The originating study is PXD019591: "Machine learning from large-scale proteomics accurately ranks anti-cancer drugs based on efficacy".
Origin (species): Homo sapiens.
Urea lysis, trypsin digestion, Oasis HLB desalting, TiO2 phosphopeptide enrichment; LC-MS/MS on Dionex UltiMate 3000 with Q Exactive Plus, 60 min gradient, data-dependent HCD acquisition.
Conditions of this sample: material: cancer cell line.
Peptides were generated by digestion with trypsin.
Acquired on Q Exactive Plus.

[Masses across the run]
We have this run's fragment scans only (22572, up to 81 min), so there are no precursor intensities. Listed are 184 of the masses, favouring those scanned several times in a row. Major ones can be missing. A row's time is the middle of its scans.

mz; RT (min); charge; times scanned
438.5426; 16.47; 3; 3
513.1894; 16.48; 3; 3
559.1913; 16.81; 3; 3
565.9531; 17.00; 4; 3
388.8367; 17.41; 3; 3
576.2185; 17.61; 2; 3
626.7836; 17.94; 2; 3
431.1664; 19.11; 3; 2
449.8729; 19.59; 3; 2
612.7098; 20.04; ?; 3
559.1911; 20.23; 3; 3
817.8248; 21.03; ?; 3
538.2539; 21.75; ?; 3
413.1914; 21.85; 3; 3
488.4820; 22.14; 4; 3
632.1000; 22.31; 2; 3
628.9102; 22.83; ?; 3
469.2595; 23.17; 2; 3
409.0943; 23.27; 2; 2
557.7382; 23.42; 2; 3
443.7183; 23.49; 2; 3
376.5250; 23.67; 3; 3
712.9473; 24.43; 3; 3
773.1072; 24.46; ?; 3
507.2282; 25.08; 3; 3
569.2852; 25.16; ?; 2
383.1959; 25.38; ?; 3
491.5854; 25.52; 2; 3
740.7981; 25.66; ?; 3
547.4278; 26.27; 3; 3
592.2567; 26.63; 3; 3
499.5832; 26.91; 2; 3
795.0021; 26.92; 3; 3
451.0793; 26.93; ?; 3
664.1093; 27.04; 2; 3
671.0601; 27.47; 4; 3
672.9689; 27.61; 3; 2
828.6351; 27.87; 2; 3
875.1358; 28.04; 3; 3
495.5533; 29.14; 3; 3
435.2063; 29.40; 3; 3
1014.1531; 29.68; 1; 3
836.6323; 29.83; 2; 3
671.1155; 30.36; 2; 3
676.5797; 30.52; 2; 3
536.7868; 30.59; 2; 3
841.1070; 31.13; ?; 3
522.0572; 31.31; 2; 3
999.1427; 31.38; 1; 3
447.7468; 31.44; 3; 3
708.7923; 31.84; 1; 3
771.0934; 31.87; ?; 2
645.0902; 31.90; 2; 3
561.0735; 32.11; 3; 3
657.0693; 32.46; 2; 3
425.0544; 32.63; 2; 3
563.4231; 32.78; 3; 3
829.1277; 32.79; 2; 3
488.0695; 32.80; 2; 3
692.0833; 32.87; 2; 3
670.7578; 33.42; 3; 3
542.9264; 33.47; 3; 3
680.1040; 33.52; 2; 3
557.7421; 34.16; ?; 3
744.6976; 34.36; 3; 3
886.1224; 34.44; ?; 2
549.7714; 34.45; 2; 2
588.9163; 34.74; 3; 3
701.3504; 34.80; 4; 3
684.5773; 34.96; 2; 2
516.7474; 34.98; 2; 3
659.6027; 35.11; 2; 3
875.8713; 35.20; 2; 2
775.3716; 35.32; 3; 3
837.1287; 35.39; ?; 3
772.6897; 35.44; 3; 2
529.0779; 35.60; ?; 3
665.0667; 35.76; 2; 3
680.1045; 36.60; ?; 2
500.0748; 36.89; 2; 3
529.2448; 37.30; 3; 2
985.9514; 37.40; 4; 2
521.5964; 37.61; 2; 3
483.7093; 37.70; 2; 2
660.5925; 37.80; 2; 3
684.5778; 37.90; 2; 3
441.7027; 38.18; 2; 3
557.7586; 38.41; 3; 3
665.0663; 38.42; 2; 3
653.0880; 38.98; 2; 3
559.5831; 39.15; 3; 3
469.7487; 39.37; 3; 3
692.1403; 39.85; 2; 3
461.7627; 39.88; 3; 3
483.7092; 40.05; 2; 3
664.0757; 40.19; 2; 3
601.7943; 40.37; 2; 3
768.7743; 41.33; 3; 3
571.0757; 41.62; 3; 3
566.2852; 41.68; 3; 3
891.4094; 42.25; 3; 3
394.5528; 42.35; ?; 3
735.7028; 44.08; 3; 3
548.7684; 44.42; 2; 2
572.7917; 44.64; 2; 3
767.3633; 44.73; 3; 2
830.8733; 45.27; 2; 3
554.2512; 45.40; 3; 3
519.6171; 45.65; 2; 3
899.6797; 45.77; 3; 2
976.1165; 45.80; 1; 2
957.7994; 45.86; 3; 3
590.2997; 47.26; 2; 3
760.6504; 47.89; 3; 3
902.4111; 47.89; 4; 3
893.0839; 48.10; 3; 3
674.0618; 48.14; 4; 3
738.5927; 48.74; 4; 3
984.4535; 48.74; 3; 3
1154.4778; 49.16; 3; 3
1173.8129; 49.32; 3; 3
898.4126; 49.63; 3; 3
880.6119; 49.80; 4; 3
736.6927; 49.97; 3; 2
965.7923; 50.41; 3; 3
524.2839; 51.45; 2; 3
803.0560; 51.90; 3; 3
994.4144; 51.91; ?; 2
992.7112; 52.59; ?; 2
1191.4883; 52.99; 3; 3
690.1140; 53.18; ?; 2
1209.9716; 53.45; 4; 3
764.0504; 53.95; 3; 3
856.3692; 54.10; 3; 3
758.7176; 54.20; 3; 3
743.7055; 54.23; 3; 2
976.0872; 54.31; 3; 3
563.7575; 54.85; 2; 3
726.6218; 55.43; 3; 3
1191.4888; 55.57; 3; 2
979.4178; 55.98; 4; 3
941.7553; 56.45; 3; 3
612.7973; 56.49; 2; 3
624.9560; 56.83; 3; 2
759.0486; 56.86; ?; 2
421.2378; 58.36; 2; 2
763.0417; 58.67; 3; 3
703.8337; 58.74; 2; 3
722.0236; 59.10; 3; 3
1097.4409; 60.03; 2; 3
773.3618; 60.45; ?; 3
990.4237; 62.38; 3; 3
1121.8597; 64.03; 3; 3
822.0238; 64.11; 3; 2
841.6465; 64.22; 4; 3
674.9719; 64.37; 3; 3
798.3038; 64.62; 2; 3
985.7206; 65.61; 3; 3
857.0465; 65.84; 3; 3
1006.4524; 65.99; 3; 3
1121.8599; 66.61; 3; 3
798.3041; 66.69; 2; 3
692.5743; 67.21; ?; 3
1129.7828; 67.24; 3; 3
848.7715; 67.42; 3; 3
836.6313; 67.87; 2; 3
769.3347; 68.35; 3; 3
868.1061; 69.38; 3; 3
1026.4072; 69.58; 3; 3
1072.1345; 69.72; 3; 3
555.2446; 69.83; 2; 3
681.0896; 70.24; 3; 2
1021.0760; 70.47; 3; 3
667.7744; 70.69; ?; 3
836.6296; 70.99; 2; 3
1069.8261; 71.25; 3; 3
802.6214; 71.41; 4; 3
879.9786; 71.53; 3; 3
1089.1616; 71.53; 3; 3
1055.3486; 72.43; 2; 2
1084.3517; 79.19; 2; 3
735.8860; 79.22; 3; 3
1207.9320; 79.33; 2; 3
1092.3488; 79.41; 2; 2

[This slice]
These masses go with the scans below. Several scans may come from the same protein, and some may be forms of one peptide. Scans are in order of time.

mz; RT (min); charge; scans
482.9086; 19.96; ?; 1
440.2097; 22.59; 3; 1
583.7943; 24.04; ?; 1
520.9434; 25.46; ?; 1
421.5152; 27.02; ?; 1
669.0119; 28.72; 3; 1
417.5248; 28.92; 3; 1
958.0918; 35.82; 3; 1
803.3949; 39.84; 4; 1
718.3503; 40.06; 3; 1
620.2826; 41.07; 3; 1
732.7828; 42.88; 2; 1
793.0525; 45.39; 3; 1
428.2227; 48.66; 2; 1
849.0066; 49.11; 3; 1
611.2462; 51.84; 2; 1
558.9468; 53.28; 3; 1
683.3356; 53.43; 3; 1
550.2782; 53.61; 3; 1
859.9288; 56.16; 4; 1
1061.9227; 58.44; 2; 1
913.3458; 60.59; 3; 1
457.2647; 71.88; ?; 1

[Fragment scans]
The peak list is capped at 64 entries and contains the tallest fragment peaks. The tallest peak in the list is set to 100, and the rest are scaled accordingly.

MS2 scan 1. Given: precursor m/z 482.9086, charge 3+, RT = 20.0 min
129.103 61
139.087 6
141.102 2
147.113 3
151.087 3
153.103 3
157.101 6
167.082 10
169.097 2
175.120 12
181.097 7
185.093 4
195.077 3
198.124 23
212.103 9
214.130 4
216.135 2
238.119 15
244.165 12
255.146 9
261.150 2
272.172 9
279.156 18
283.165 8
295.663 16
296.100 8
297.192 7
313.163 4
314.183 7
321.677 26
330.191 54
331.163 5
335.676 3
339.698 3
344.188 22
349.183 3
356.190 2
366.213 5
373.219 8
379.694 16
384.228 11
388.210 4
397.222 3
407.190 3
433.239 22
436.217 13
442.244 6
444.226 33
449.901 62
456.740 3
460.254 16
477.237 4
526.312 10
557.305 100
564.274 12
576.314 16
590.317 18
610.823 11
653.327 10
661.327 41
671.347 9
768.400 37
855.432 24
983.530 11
Possible identities:
#1 KS[Phospho]PAKSPNPSTPR (almost certain, 99%)
Fragment assignments: 175.120 y1, 272.172 y2, 373.219 y3, 460.254 y4, 557.305 y5, 279.156 y5++, 671.347 y6, 768.400 y7, 855.432 y8, 983.530 y9, 576.314 y11++, 296.100 b2, 255.146 y2-NH3, 356.190 y3-NH3, 442.244 y4-H2O, 610.823 y12-H3PO4++, 198.124 b2-H3PO4, 366.213 b4-H3PO4, 339.698 b7-H3PO4++, 477.237 precursor-NH3+++, 297.192 int PAK, 384.228 int PAKS

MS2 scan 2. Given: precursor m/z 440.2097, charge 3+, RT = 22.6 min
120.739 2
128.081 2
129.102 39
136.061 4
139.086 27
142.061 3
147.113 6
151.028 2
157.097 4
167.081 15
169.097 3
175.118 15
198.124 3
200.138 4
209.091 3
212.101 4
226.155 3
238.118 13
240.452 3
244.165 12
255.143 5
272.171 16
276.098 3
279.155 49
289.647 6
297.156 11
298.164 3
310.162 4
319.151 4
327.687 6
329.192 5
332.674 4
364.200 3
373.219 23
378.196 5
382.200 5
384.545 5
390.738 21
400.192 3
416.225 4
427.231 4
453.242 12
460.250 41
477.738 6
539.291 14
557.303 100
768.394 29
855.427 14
Against scan 1, the neutral mass is about 128.10 Da lighter. The peaks in common include that scan's y1, y2, y3, y4, y5, y5++, y7 and y8.
Possible identities:
#1 S[Phospho]PAKSPNPSTPR (almost certain, 99%)
Fragment assignments: 175.118 y1, 272.171 y2, 373.219 y3, 460.250 y4, 557.303 y5, 279.155 y5++, 768.394 y7, 855.427 y8, 384.545 y11+++, 255.143 y2-NH3, 539.291 y5-H2O, 167.081 b2-H3PO4, 238.118 b3-H3PO4, 453.242 b5-H3PO4, 332.674 b7-H3PO4++, 169.097 int PA, 200.138 int AK, 212.101 int PN, 427.231 int KSPN

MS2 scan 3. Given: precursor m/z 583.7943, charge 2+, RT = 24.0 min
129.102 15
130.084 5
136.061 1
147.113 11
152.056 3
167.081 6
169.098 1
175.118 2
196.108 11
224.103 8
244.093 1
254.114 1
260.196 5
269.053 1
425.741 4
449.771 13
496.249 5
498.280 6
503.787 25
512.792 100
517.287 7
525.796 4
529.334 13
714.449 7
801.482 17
Possible identities:
#1 TS[Phospho]PSGKPATLK (more likely than not, 75%)
#2 T[Phospho]SPSGKPATLK (less likely, 25%)
The peaks do not settle the modification site.
Fragment assignments for the leading candidate: 147.113 y1, 260.196 y2, 529.334 y5, 714.449 y7, 801.482 y8, 449.771 y9++, 269.053 b2, 129.102 y1-H2O, 130.084 y1-NH3

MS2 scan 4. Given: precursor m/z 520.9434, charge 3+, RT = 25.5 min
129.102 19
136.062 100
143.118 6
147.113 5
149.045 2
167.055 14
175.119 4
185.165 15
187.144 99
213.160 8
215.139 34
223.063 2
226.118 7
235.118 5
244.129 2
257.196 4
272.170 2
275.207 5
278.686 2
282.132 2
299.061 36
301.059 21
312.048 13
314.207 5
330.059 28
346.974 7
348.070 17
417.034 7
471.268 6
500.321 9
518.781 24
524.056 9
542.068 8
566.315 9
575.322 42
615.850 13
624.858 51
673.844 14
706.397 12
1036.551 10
Possible identities:
#1 TLVLSDKHS[Phospho]PQKK (highly likely, 95%)
Fragment assignments: 147.113 y1, 275.207 y2, 500.321 y4, 673.844 y11++, 215.139 b2, 314.207 b3, 129.102 y1-H2O, 257.196 y2-H2O, 706.397 y6-H3PO4, 1036.551 y9-H3PO4, 518.781 y9-H3PO4++, 575.322 y10-H3PO4++, 624.858 y11-H3PO4++, 187.144 a2, 185.165 int LV-CO, 213.160 int LV, 226.118 int PQ, 244.129 int DK

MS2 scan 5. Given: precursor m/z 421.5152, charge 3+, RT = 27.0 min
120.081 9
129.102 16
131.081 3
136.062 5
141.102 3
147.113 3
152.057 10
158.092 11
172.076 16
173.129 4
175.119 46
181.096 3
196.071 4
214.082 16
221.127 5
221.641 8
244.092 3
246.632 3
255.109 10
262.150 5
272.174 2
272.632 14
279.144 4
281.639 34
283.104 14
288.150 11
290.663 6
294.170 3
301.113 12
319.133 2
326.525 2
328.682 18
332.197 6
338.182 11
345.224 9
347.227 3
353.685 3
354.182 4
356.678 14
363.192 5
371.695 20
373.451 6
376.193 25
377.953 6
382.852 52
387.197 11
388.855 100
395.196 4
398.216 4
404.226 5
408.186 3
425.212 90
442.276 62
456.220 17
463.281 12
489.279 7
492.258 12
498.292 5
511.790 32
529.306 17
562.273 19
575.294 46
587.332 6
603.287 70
Possible identities:
#1 RTES[Phospho]FHSYR (highly likely, 95%)
Fragment assignments: 175.119 y1, 338.182 y2, 425.212 y3, 562.273 y4, 281.639 y4++, 387.197 b3, 158.092 y1-NH3, 408.186 y3-NH3, 272.632 y4-H2O++, 456.220 b4-H3PO4, 603.287 b5-H3PO4, 388.855 precursor-H3PO4+++, 120.081 imm(F)

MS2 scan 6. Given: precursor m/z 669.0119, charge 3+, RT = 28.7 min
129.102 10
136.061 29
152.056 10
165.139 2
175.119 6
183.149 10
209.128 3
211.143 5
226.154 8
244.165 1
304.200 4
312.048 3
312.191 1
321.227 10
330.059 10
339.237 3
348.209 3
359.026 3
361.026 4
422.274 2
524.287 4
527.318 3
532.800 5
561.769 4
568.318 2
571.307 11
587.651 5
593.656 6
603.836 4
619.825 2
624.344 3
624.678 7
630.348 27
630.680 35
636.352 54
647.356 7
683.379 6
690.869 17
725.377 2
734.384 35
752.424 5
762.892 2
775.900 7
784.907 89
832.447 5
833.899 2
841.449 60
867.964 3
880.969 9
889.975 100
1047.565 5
Possible identities:
#1 KPLTSSSAAPQRPIS[Phospho]TQR (more likely than not, 80%)
#2 KPLTSSSAAPQRPIST[Phospho]QR (less likely, 20%)
The peaks do not settle the modification site.
Fragment assignments for the leading candidate: 175.119 y1, 833.899 y15++, 226.154 b2, 339.237 b3, 527.318 b5, 532.800 y9-H3PO4++, 568.318 y10-H3PO4++, 647.356 y12-H3PO4++, 690.869 y13-H3PO4++, 734.384 y14-H3PO4++, 784.907 y15-H3PO4++, 841.449 y16-H3PO4++, 889.975 y17-H3PO4++, 209.128 b2-NH3, 321.227 b3-H2O, 422.274 b4-H2O, 603.836 b12-H2O++, 636.352 precursor-H3PO4+++, 183.149 int PL-CO, 211.143 int PL, 312.191 int PLT

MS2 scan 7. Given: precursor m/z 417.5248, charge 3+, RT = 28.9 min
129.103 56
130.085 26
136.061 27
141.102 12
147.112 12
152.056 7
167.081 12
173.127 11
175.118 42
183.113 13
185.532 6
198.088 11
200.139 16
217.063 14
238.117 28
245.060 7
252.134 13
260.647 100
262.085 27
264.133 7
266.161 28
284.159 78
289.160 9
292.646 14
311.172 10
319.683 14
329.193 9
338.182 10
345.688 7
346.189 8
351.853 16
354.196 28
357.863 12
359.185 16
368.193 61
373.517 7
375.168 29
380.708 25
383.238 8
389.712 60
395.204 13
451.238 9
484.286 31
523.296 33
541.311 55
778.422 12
Possible identities:
#1 M[Oxidation]NIAS[Phospho]PGTVHK (almost certain, 99%)
Fragment assignments: 147.112 y1, 383.238 y3, 484.286 y4, 541.311 y5, 319.683 y6++, 262.085 b2, 375.168 b3, 129.103 y1-H2O, 130.085 y1-NH3, 266.161 y2-H2O, 523.296 y5-H2O, 311.172 y6-NH3++, 354.196 y7-H3PO4++, 778.422 y8-H3PO4, 389.712 y8-H3PO4++, 198.088 b2-CH4SO, 245.060 b2-NH3, 338.182 int TVH, 395.204 int GTVH

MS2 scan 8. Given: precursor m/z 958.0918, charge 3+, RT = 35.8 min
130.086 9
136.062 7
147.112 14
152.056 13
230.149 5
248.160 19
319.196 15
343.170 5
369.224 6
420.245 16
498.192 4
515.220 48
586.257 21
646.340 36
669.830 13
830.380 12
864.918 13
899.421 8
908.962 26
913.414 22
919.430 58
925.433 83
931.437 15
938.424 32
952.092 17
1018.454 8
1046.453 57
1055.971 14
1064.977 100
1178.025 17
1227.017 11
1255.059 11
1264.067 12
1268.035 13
Possible identities: unidentified

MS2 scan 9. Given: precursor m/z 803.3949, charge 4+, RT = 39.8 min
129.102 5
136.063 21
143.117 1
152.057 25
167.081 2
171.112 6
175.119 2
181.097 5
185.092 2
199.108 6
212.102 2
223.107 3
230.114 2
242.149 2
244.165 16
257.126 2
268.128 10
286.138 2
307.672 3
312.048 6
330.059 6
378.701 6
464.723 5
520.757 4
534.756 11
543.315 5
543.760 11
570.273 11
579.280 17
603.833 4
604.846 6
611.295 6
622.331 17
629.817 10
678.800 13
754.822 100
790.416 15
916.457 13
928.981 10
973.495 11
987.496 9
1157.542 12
Possible identities:
#1 RKVDEGAGDSAAVASGGAQTLALAGS[Phospho]PAPSGHPK (highly likely, 90%)
Fragment assignments: 244.165 y2, 622.331 y6, 790.416 y8, 378.701 b7++, 464.723 b9++, 543.760 b11++, 1157.542 b12, 579.280 b12++, 129.102 y1-H2O, 916.457 y10-H3PO4, 987.496 y11-H3PO4, 928.981 y21-H3PO4++, 534.756 b11-H2O++, 570.273 b12-H2O++, 212.102 int SAA-H2O, 230.114 int SAA, 242.149 int AAV

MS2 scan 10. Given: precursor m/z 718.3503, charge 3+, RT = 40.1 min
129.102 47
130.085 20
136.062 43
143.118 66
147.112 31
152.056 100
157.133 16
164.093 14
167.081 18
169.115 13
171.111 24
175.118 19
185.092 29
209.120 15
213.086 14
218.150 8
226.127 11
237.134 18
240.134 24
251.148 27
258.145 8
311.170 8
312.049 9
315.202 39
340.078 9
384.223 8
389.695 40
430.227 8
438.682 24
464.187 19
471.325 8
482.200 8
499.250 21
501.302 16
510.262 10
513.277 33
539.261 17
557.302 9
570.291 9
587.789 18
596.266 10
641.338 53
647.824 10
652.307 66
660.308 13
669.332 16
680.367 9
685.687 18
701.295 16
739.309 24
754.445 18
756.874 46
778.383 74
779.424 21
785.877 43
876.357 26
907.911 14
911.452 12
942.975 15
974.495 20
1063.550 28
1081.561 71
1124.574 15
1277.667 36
Possible identities:
#1 GISATLHVTSNPVHAADS[Phospho]PAK (almost certain, 99%)
Fragment assignments: 147.112 y1, 218.150 y2, 315.202 y3, 482.200 y4, 739.309 y7, 876.357 y8, 438.682 y8++, 171.111 b2, 258.145 b3, 430.227 b5, 680.367 b7, 1081.561 b11, 1277.667 b13, 129.102 y1-H2O, 130.085 y1-NH3, 384.223 y4-H3PO4, 464.187 y4-H2O, 499.250 y5-H3PO4, 570.291 y6-H3PO4, 778.383 y8-H3PO4, 389.695 y8-H3PO4++, 974.495 y10-H3PO4, 756.874 y15-H3PO4++, 942.975 y19-H3PO4++, 240.134 b3-H2O, 311.170 b4-H2O, 1063.550 b11-H2O, 143.118 a2, 685.687 precursor-H3PO4+++, 237.134 int HV, 251.148 int LH

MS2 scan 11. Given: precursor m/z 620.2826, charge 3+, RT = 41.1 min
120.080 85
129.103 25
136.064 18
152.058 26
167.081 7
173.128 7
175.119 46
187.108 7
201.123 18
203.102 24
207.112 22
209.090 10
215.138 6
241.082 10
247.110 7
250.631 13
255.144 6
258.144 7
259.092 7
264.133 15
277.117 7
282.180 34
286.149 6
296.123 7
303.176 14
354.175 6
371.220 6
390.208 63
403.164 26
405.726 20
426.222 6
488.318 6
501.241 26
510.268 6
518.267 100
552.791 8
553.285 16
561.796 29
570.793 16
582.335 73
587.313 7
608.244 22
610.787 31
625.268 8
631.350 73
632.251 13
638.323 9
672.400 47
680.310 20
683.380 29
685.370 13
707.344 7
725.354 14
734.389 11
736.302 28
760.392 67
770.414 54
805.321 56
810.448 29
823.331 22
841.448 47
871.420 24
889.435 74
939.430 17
Possible identities:
#1 KGS[Phospho]PSAQSFEELQSQR (highly likely, 85%)
#2 KGSPS[Phospho]AQSFEELQSQR (less likely, 10%)
The peaks do not settle the modification site.
Fragment assignments for the leading candidate: 175.119 y1, 303.176 y2, 390.208 y3, 518.267 y4, 631.350 y5, 760.392 y6, 889.435 y7, 608.244 b6, 736.302 b7, 823.331 b8, 286.149 y2-NH3, 501.241 y4-NH3, 250.631 y4-H2O++, 871.420 y7-H2O, 255.144 b3-H3PO4, 510.268 b6-H3PO4, 638.323 b7-H3PO4, 725.354 b8-H3PO4, 805.321 b8-H2O, 403.164 b8-H2O++, 241.082 int EE-H2O, 259.092 int EE, 277.117 int FE, 120.080 imm(F)

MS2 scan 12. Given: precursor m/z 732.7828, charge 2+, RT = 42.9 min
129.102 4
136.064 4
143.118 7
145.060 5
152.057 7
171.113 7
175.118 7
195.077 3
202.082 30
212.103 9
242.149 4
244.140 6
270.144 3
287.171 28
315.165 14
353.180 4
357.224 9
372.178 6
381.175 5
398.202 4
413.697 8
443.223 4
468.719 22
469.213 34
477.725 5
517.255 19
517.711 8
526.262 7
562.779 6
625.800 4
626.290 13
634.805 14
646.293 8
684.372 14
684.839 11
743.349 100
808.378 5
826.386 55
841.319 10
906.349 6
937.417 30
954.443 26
Possible identities:
#1 SGGLQT[Phospho]PEC[Carbamidomethyl]LS[Phospho]R (almost certain, 99%)
Fragment assignments: 175.118 y1, 841.319 y6, 145.060 b2, 202.082 b3, 315.165 b4, 443.223 b5, 244.140 y2-H3PO4, 357.224 y3-H3PO4, 517.255 y4-H3PO4, 646.293 y5-H3PO4, 743.349 y6-H3PO4, 372.178 y6-H3PO4++, 526.262 b6-H3PO4, 287.171 a4

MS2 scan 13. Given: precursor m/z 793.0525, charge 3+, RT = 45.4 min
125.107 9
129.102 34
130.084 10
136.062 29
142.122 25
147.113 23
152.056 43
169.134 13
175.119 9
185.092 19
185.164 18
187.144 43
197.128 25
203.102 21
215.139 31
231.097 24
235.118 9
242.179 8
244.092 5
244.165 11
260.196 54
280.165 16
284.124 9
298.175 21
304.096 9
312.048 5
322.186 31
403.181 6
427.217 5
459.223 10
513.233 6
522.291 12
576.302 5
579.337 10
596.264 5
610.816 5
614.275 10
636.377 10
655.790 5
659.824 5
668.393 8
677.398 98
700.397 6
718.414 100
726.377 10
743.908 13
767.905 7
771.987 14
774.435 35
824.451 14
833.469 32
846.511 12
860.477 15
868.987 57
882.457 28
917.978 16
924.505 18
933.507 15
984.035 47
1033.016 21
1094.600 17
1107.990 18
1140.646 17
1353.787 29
Possible identities:
#1 LTTEATQT[Phospho]PVS[Phospho]NKKPVFDLK (almost certain, 98%)
Fragment assignments: 147.113 y1, 260.196 y2, 522.291 y4, 718.414 y6, 846.511 y7, 215.139 b2, 129.102 y1-H2O, 130.084 y1-NH3, 700.397 y6-H2O, 579.337 y10-H3PO4++, 1353.787 y12-H3PO4, 677.398 y12-H3PO4++, 767.905 y13-H3PO4++, 882.457 y15-H3PO4++, 917.978 y16-H3PO4++, 1033.016 y18-H3PO4++, 197.128 b2-H2O, 298.175 b3-H2O, 427.217 b4-H2O, 187.144 a2, 185.092 int TT-H2O, 203.102 int TT, 231.097 int TE, 403.181 int TTEA, 459.223 int PVFD

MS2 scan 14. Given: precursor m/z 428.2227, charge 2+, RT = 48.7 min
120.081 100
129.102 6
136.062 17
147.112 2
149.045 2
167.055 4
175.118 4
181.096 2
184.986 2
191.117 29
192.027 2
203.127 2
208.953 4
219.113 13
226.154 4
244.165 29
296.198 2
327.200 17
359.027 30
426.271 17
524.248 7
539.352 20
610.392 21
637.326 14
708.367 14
Possible identities:
#1 FALVT[Phospho]PK (highly likely, 95%)
#2 FAIS[Phospho]LPK (less likely, 5%)
The fragments do not clearly separate these candidates.
Fragment assignments for the leading candidate: 147.112 y1, 244.165 y2, 524.248 y4, 637.326 y5, 708.367 y6, 219.113 b2, 129.102 y1-H2O, 226.154 y2-H2O, 327.200 y3-H3PO4, 426.271 y4-H3PO4, 539.352 y5-H3PO4, 610.392 y6-H3PO4, 191.117 a2, 120.081 imm(F)

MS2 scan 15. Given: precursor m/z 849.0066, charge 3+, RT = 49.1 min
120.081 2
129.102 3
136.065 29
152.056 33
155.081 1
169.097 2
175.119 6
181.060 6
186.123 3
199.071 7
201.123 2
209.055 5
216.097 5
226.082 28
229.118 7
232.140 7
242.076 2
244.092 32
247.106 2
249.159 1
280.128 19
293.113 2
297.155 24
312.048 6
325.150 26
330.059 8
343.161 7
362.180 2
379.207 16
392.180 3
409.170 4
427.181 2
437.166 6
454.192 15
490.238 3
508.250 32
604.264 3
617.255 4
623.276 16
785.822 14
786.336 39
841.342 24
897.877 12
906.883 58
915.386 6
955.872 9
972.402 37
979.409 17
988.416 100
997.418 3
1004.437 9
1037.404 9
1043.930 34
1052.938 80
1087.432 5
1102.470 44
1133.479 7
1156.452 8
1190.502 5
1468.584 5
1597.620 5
Possible identities:
#1 ENVEYIEREES[Phospho]DGEYDEFGR (almost certain, 99%)
Fragment assignments: 175.119 y1, 232.140 y2, 379.207 y3, 508.250 y4, 623.276 y5, 786.336 y6, 915.386 y7, 972.402 y8, 1087.432 y9, 955.872 y15++, 1037.404 y16++, 244.092 b2, 343.161 b3, 362.180 y3-NH3, 490.238 y4-H2O, 1156.452 y10-H3PO4, 785.822 y13-H3PO4++, 906.883 y15-H3PO4++, 988.416 y16-H3PO4++, 1052.938 y17-H3PO4++, 1102.470 y18-H3PO4++, 226.082 b2-H2O, 325.150 b3-H2O, 454.192 b4-H2O, 617.255 b5-H2O, 216.097 a2, 201.123 int VE-CO, 229.118 int VE, 293.113 int EY, 392.180 int VEY, 120.081 imm(F)

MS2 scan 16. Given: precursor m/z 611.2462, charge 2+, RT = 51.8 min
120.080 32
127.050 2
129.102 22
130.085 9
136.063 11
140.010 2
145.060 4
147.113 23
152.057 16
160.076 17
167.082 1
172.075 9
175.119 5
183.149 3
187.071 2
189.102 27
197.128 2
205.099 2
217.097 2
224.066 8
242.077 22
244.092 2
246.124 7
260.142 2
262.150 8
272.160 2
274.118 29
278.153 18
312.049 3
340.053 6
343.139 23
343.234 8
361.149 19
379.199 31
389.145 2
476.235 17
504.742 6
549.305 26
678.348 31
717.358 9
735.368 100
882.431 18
Possible identities:
#1 DGS[Phospho]FGEGLTMK (almost certain, 99%)
Fragment assignments: 147.113 y1, 278.153 y2, 379.199 y3, 549.305 y5, 678.348 y6, 735.368 y7, 882.431 y8, 340.053 b3, 129.102 y1-H2O, 130.085 y1-NH3, 260.142 y2-H2O, 717.358 y7-H2O, 476.235 y9-H3PO4++, 504.742 y10-H3PO4++, 242.077 b3-H3PO4, 389.145 b4-H3PO4, 145.060 a2, 187.071 int GE, 244.092 int GEG, 272.160 int GLT, 120.080 imm(F)

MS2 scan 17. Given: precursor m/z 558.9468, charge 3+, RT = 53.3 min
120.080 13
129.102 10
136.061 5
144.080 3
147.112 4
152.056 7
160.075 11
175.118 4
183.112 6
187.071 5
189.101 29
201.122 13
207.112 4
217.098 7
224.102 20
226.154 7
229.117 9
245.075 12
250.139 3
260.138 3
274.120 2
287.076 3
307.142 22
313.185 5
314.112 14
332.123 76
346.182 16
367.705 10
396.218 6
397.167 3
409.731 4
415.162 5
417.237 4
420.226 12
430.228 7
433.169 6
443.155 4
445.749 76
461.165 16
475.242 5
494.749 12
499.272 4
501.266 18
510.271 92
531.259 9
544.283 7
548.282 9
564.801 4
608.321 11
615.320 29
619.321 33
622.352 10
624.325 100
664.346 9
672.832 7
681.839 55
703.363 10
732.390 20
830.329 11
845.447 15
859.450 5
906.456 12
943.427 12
Possible identities:
#1 S[Phospho]PGPKPEGLLAQLC[Carbamidomethyl]K (almost certain, 99%)
Fragment assignments: 147.112 y1, 307.142 y2, 420.226 y3, 548.282 y4, 619.321 y5, 732.390 y6, 564.801 y10++, 274.120 b5++, 830.329 b8, 943.427 b9, 129.102 y1-H2O, 531.259 y4-NH3, 224.102 b3-H3PO4, 845.447 b9-H3PO4

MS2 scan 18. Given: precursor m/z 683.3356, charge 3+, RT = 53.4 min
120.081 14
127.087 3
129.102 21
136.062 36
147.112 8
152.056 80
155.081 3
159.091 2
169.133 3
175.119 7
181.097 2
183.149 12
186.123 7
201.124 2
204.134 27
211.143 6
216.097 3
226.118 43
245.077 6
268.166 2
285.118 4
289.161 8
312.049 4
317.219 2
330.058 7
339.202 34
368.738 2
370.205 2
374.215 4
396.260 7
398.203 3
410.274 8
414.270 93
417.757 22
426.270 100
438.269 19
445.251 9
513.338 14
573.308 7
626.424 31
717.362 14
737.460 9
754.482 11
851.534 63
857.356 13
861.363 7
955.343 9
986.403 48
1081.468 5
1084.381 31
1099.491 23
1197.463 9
Possible identities:
#1 KATNES[Phospho]EDEIPQLVPIGK (highly likely, 90%)
#2 KAT[Phospho]NESEDEIPQLVPIGK (less likely, 10%)
The peaks do not settle the modification site.
Fragment assignments for the leading candidate: 147.112 y1, 204.134 y2, 317.219 y3, 414.270 y4, 513.338 y5, 626.424 y6, 754.482 y7, 851.534 y8, 426.270 y8++, 955.343 b8, 1084.381 b9, 1197.463 b10, 129.102 y1-H2O, 186.123 y2-H2O, 396.260 y4-H2O, 737.460 y7-NH3, 417.757 y8-NH3++, 398.203 b4-NH3, 857.356 b8-H3PO4, 986.403 b9-H3PO4, 1099.491 b10-H3PO4, 183.149 int IP-CO, 211.143 int IP, 216.097 int TN, 226.118 int PQ, 245.077 int ED, 268.166 int PIG, 339.202 int IPQ, 438.269 int PQLV

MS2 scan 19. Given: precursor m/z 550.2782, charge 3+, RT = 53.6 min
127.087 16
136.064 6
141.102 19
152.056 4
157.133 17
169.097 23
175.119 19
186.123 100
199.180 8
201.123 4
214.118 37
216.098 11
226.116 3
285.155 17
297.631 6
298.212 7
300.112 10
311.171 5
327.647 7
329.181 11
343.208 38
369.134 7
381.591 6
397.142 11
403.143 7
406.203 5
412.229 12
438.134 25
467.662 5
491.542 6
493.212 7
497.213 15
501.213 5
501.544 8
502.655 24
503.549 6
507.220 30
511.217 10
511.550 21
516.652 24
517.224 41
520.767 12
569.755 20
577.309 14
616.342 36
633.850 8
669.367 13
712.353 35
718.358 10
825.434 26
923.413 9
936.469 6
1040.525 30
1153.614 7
Possible identities:
#1 NVALLSQLYHS[Phospho]PAR (almost certain, 99%)
Fragment assignments: 175.119 y1, 343.208 y3, 923.413 y7, 569.755 y9++, 718.358 y12++, 214.118 b2, 285.155 b3, 412.229 y4-H3PO4, 712.353 y6-H3PO4, 825.434 y7-H3PO4, 1040.525 y9-H3PO4, 520.767 y9-H3PO4++, 1153.614 y10-H3PO4, 577.309 y10-H3PO4++, 633.850 y11-H3PO4++, 669.367 y12-H3PO4++, 186.123 a2, 141.102 int PA-CO, 169.097 int PA, 201.123 int LS, 216.098 int SQ, 298.212 int ALL, 311.171 int LSQ-H2O, 329.181 int LSQ

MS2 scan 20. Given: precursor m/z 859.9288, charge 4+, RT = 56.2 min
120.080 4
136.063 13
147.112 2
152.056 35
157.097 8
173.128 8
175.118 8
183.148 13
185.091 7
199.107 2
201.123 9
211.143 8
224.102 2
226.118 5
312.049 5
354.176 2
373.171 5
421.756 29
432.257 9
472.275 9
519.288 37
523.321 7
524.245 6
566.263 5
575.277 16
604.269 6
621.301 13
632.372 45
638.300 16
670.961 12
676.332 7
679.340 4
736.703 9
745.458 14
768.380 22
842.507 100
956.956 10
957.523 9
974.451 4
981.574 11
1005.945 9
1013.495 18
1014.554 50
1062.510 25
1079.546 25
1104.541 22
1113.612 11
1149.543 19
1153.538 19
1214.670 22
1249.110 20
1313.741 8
Possible identities:
#1 SPGC[Carbamidomethyl]RPLPS[Phospho]AGSPTPTTHEIVTVGDPLLSSGLR (more likely than not, 65%)
#2 SPGC[Carbamidomethyl]RPLPSAGS[Phospho]PTPTTHEIVTVGDPLLSSGLR (less likely, 30%)
The peaks do not settle the modification site.
Fragment assignments for the leading candidate: 175.118 y1, 432.257 y4, 519.288 y5, 632.372 y6, 745.458 y7, 842.507 y8, 421.756 y8++, 957.523 y9, 1014.554 y10, 1113.612 y11, 1214.670 y12, 1313.741 y13, 185.091 b2, 768.380 b7, 1005.945 b19++, 670.961 b19+++, 224.102 b3-H2O, 1062.510 b11-H3PO4, 1149.543 b12-H3PO4, 575.277 b12-H3PO4++, 956.956 b19-H3PO4++, 1013.495 b20-H3PO4++, 1153.538 b22-H2O++, 1249.110 b25-H3PO4++, 157.097 a2, 173.128 int VT-CO, 183.148 int PL-CO, 199.107 int PT, 201.123 int VT, 211.143 int PL, 373.171 int TVGD, 679.340 int PTTHEI

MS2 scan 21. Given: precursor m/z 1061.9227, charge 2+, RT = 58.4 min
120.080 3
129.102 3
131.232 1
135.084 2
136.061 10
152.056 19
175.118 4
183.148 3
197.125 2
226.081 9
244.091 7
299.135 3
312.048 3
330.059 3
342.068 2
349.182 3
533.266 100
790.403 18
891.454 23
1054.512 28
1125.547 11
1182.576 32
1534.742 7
Possible identities:
#1 SSS[Phospho]MSS[Phospho]LTGAYTSGIPSSSR (less likely, 20%)
#2 SS[Phospho]SMSS[Phospho]LTGAYTSGIPSSSR (less likely, 15%)
#3 SSS[Phospho]MS[Phospho]SLTGAYTSGIPSSSR (less likely, 15%)
#4 SS[Phospho]SMS[Phospho]SLTGAYTSGIPSSSR (less likely, 10%)
The peaks do not settle the modification site.
Fragment assignments for the leading candidate: 175.118 y1, 349.182 y3, 533.266 y5, 790.403 y8, 891.454 y9, 1054.512 y10, 1125.547 y11, 1182.576 y12, 342.068 b3, 244.091 b3-H3PO4

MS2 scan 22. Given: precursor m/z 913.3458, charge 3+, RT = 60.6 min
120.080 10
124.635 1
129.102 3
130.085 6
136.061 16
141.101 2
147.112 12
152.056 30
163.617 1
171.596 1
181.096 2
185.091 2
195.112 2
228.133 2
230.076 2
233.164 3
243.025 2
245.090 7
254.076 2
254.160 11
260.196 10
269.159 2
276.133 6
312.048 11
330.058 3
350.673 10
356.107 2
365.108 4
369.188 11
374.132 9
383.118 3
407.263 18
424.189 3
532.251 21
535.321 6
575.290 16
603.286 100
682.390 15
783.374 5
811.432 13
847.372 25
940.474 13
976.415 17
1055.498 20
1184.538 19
Possible identities:
#1 RPDYAPM[Oxidation]ES[Phospho]S[Phospho]DEEDEEFQFIK (almost certain, 99%)
Fragment assignments: 147.112 y1, 260.196 y2, 407.263 y3, 535.321 y4, 682.390 y5, 811.432 y6, 940.474 y7, 1055.498 y8, 1184.538 y9, 254.160 b2, 369.188 b3, 532.251 b4, 603.286 b5, 350.673 b6++, 847.372 b7, 424.189 b7++, 976.415 b8, 129.102 y1-H2O, 130.085 y1-NH3, 783.374 b7-CH4SO, 575.290 a5, 276.133 int FQ, 120.080 imm(F)

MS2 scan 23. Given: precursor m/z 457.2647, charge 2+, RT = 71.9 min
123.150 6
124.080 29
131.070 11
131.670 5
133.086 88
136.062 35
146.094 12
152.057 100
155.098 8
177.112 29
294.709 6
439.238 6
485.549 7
Possible identities:
#1 PAGGRAGSLK (about even, 45%)
Fragment assignments: 439.238 b5

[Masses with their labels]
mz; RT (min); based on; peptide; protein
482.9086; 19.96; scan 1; KS[Phospho]PAKSPNPSTPR; RSL1D1
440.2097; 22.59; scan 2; S[Phospho]PAKSPNPSTPR; RSL1D1
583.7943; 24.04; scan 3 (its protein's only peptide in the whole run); TS[Phospho]PSGKPATLK (site uncertain); APEX1 (rests on one peptide)
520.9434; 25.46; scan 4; TLVLSDKHS[Phospho]PQKK; KMT2C
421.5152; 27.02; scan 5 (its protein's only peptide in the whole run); RTES[Phospho]FHSYR; KCTD3 (rests on one peptide)
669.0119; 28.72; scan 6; KPLTSSSAAPQRPIS[Phospho]TQR (site uncertain); MAPRE1
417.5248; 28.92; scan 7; M[Oxidation]NIAS[Phospho]PGTVHK; SNRK
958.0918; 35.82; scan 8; unlabelled; -
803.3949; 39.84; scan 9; RKVDEGAGDSAAVASGGAQTLALAGS[Phospho]PAPSGHPK; OGFR
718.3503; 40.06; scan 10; GISATLHVTSNPVHAADS[Phospho]PAK; NFRKB
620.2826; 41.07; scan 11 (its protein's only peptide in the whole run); KGS[Phospho]PSAQSFEELQSQR (site uncertain); TWIST2 (rests on one peptide)
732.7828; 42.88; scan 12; SGGLQT[Phospho]PEC[Carbamidomethyl]LS[Phospho]R; FOXK1
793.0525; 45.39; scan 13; LTTEATQT[Phospho]PVS[Phospho]NKKPVFDLK; NUSAP1
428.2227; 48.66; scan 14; FALVT[Phospho]PK; RANBP2
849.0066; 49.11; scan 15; ENVEYIEREES[Phospho]DGEYDEFGR; ZRANB2
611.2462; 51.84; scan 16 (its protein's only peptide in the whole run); DGS[Phospho]FGEGLTMK; TTC7A (rests on one peptide)
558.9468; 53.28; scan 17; S[Phospho]PGPKPEGLLAQLC[Carbamidomethyl]K; CEP350
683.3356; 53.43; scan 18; KATNES[Phospho]EDEIPQLVPIGK (site uncertain); RSL1D1
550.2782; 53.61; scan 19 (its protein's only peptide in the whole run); NVALLSQLYHS[Phospho]PAR; ELAVL1 (rests on one peptide)
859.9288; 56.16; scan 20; SPGC[Carbamidomethyl]RPLPS[Phospho]AGSPTPTTHEIVTVGDPLLSSGLR (site uncertain); KMT2A
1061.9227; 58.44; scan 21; SSS[Phospho]MSS[Phospho]LTGAYTSGIPSSSR (only a guess); POM121C, if the peptide is right
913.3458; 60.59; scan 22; RPDYAPM[Oxidation]ES[Phospho]S[Phospho]DEEDEEFQFIK; MFAP1
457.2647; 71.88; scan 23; PAGGRAGSLK (only a guess); TAOK2 (or a close relative), if the peptide is right

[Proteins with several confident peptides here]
- Scans 1, 2 and 18: 3 peptides of Ribosomal L1 domain-containing protein 1 (RSL1D1, O76021). These scans cover residues 356-373 and 391-403 of its 490 residues.